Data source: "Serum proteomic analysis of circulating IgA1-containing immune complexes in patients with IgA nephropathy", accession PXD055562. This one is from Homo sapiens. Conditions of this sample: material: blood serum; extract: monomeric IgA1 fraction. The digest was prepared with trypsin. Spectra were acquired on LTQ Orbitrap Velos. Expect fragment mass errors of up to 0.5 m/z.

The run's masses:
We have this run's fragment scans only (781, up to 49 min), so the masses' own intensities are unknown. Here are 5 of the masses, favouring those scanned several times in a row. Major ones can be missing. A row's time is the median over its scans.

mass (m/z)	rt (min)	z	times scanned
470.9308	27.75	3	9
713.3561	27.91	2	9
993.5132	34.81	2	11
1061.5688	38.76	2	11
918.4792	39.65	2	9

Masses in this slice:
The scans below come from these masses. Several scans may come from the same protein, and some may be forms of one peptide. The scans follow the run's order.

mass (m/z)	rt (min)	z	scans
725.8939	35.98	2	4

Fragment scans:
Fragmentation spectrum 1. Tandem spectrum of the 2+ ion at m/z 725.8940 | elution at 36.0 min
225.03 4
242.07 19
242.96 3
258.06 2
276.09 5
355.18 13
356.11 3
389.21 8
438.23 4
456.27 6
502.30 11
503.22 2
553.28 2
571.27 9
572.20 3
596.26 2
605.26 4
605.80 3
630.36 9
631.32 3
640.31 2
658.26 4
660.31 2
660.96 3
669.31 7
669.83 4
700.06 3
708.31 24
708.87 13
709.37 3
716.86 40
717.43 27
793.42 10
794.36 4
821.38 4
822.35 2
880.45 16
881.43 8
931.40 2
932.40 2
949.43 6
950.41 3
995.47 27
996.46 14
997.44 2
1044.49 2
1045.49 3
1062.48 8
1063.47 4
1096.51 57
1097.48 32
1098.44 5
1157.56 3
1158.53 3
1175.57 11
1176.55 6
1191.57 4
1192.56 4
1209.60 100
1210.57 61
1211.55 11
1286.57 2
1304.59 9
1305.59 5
Annotation:
mz,ion
503.22,y4
949.43,y8
1096.51,y9 +F
1209.60,y10 +I
605.26,y10++
669.31,y11++ +K
242.07,b2 +LK
355.18,b3 +I
502.30,b4 +F
1304.59,b11
932.40,y8-NH3
1192.56,y10-NH3
225.03,b2-NH3
1286.57,b11-H2O
716.86,p-H2O++
356.11,b3 M+1
950.41,y8 M+1
1097.48,y9 M+1
1210.57,y10 M+1
1305.59,b11 M+1
Putative peptide: LKIFAM(ox)PMQDIK (tentative) or LKIFAMPM(ox)QDIK (doubtful)
The doubt is over which residue is modified.
From: Melanoma antigen preferentially expressed in tumors (PRAME, P78395)

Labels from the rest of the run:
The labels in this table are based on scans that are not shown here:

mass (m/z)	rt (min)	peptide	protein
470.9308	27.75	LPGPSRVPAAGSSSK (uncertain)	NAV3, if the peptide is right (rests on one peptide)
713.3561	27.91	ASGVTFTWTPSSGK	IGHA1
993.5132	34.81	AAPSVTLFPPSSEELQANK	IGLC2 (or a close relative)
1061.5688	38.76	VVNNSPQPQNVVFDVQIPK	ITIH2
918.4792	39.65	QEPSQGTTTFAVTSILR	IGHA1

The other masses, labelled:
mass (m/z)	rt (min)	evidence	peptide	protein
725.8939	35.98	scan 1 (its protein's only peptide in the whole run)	LKIFAM(ox)PMQDIK (site uncertain)	PRAME (rests on one peptide)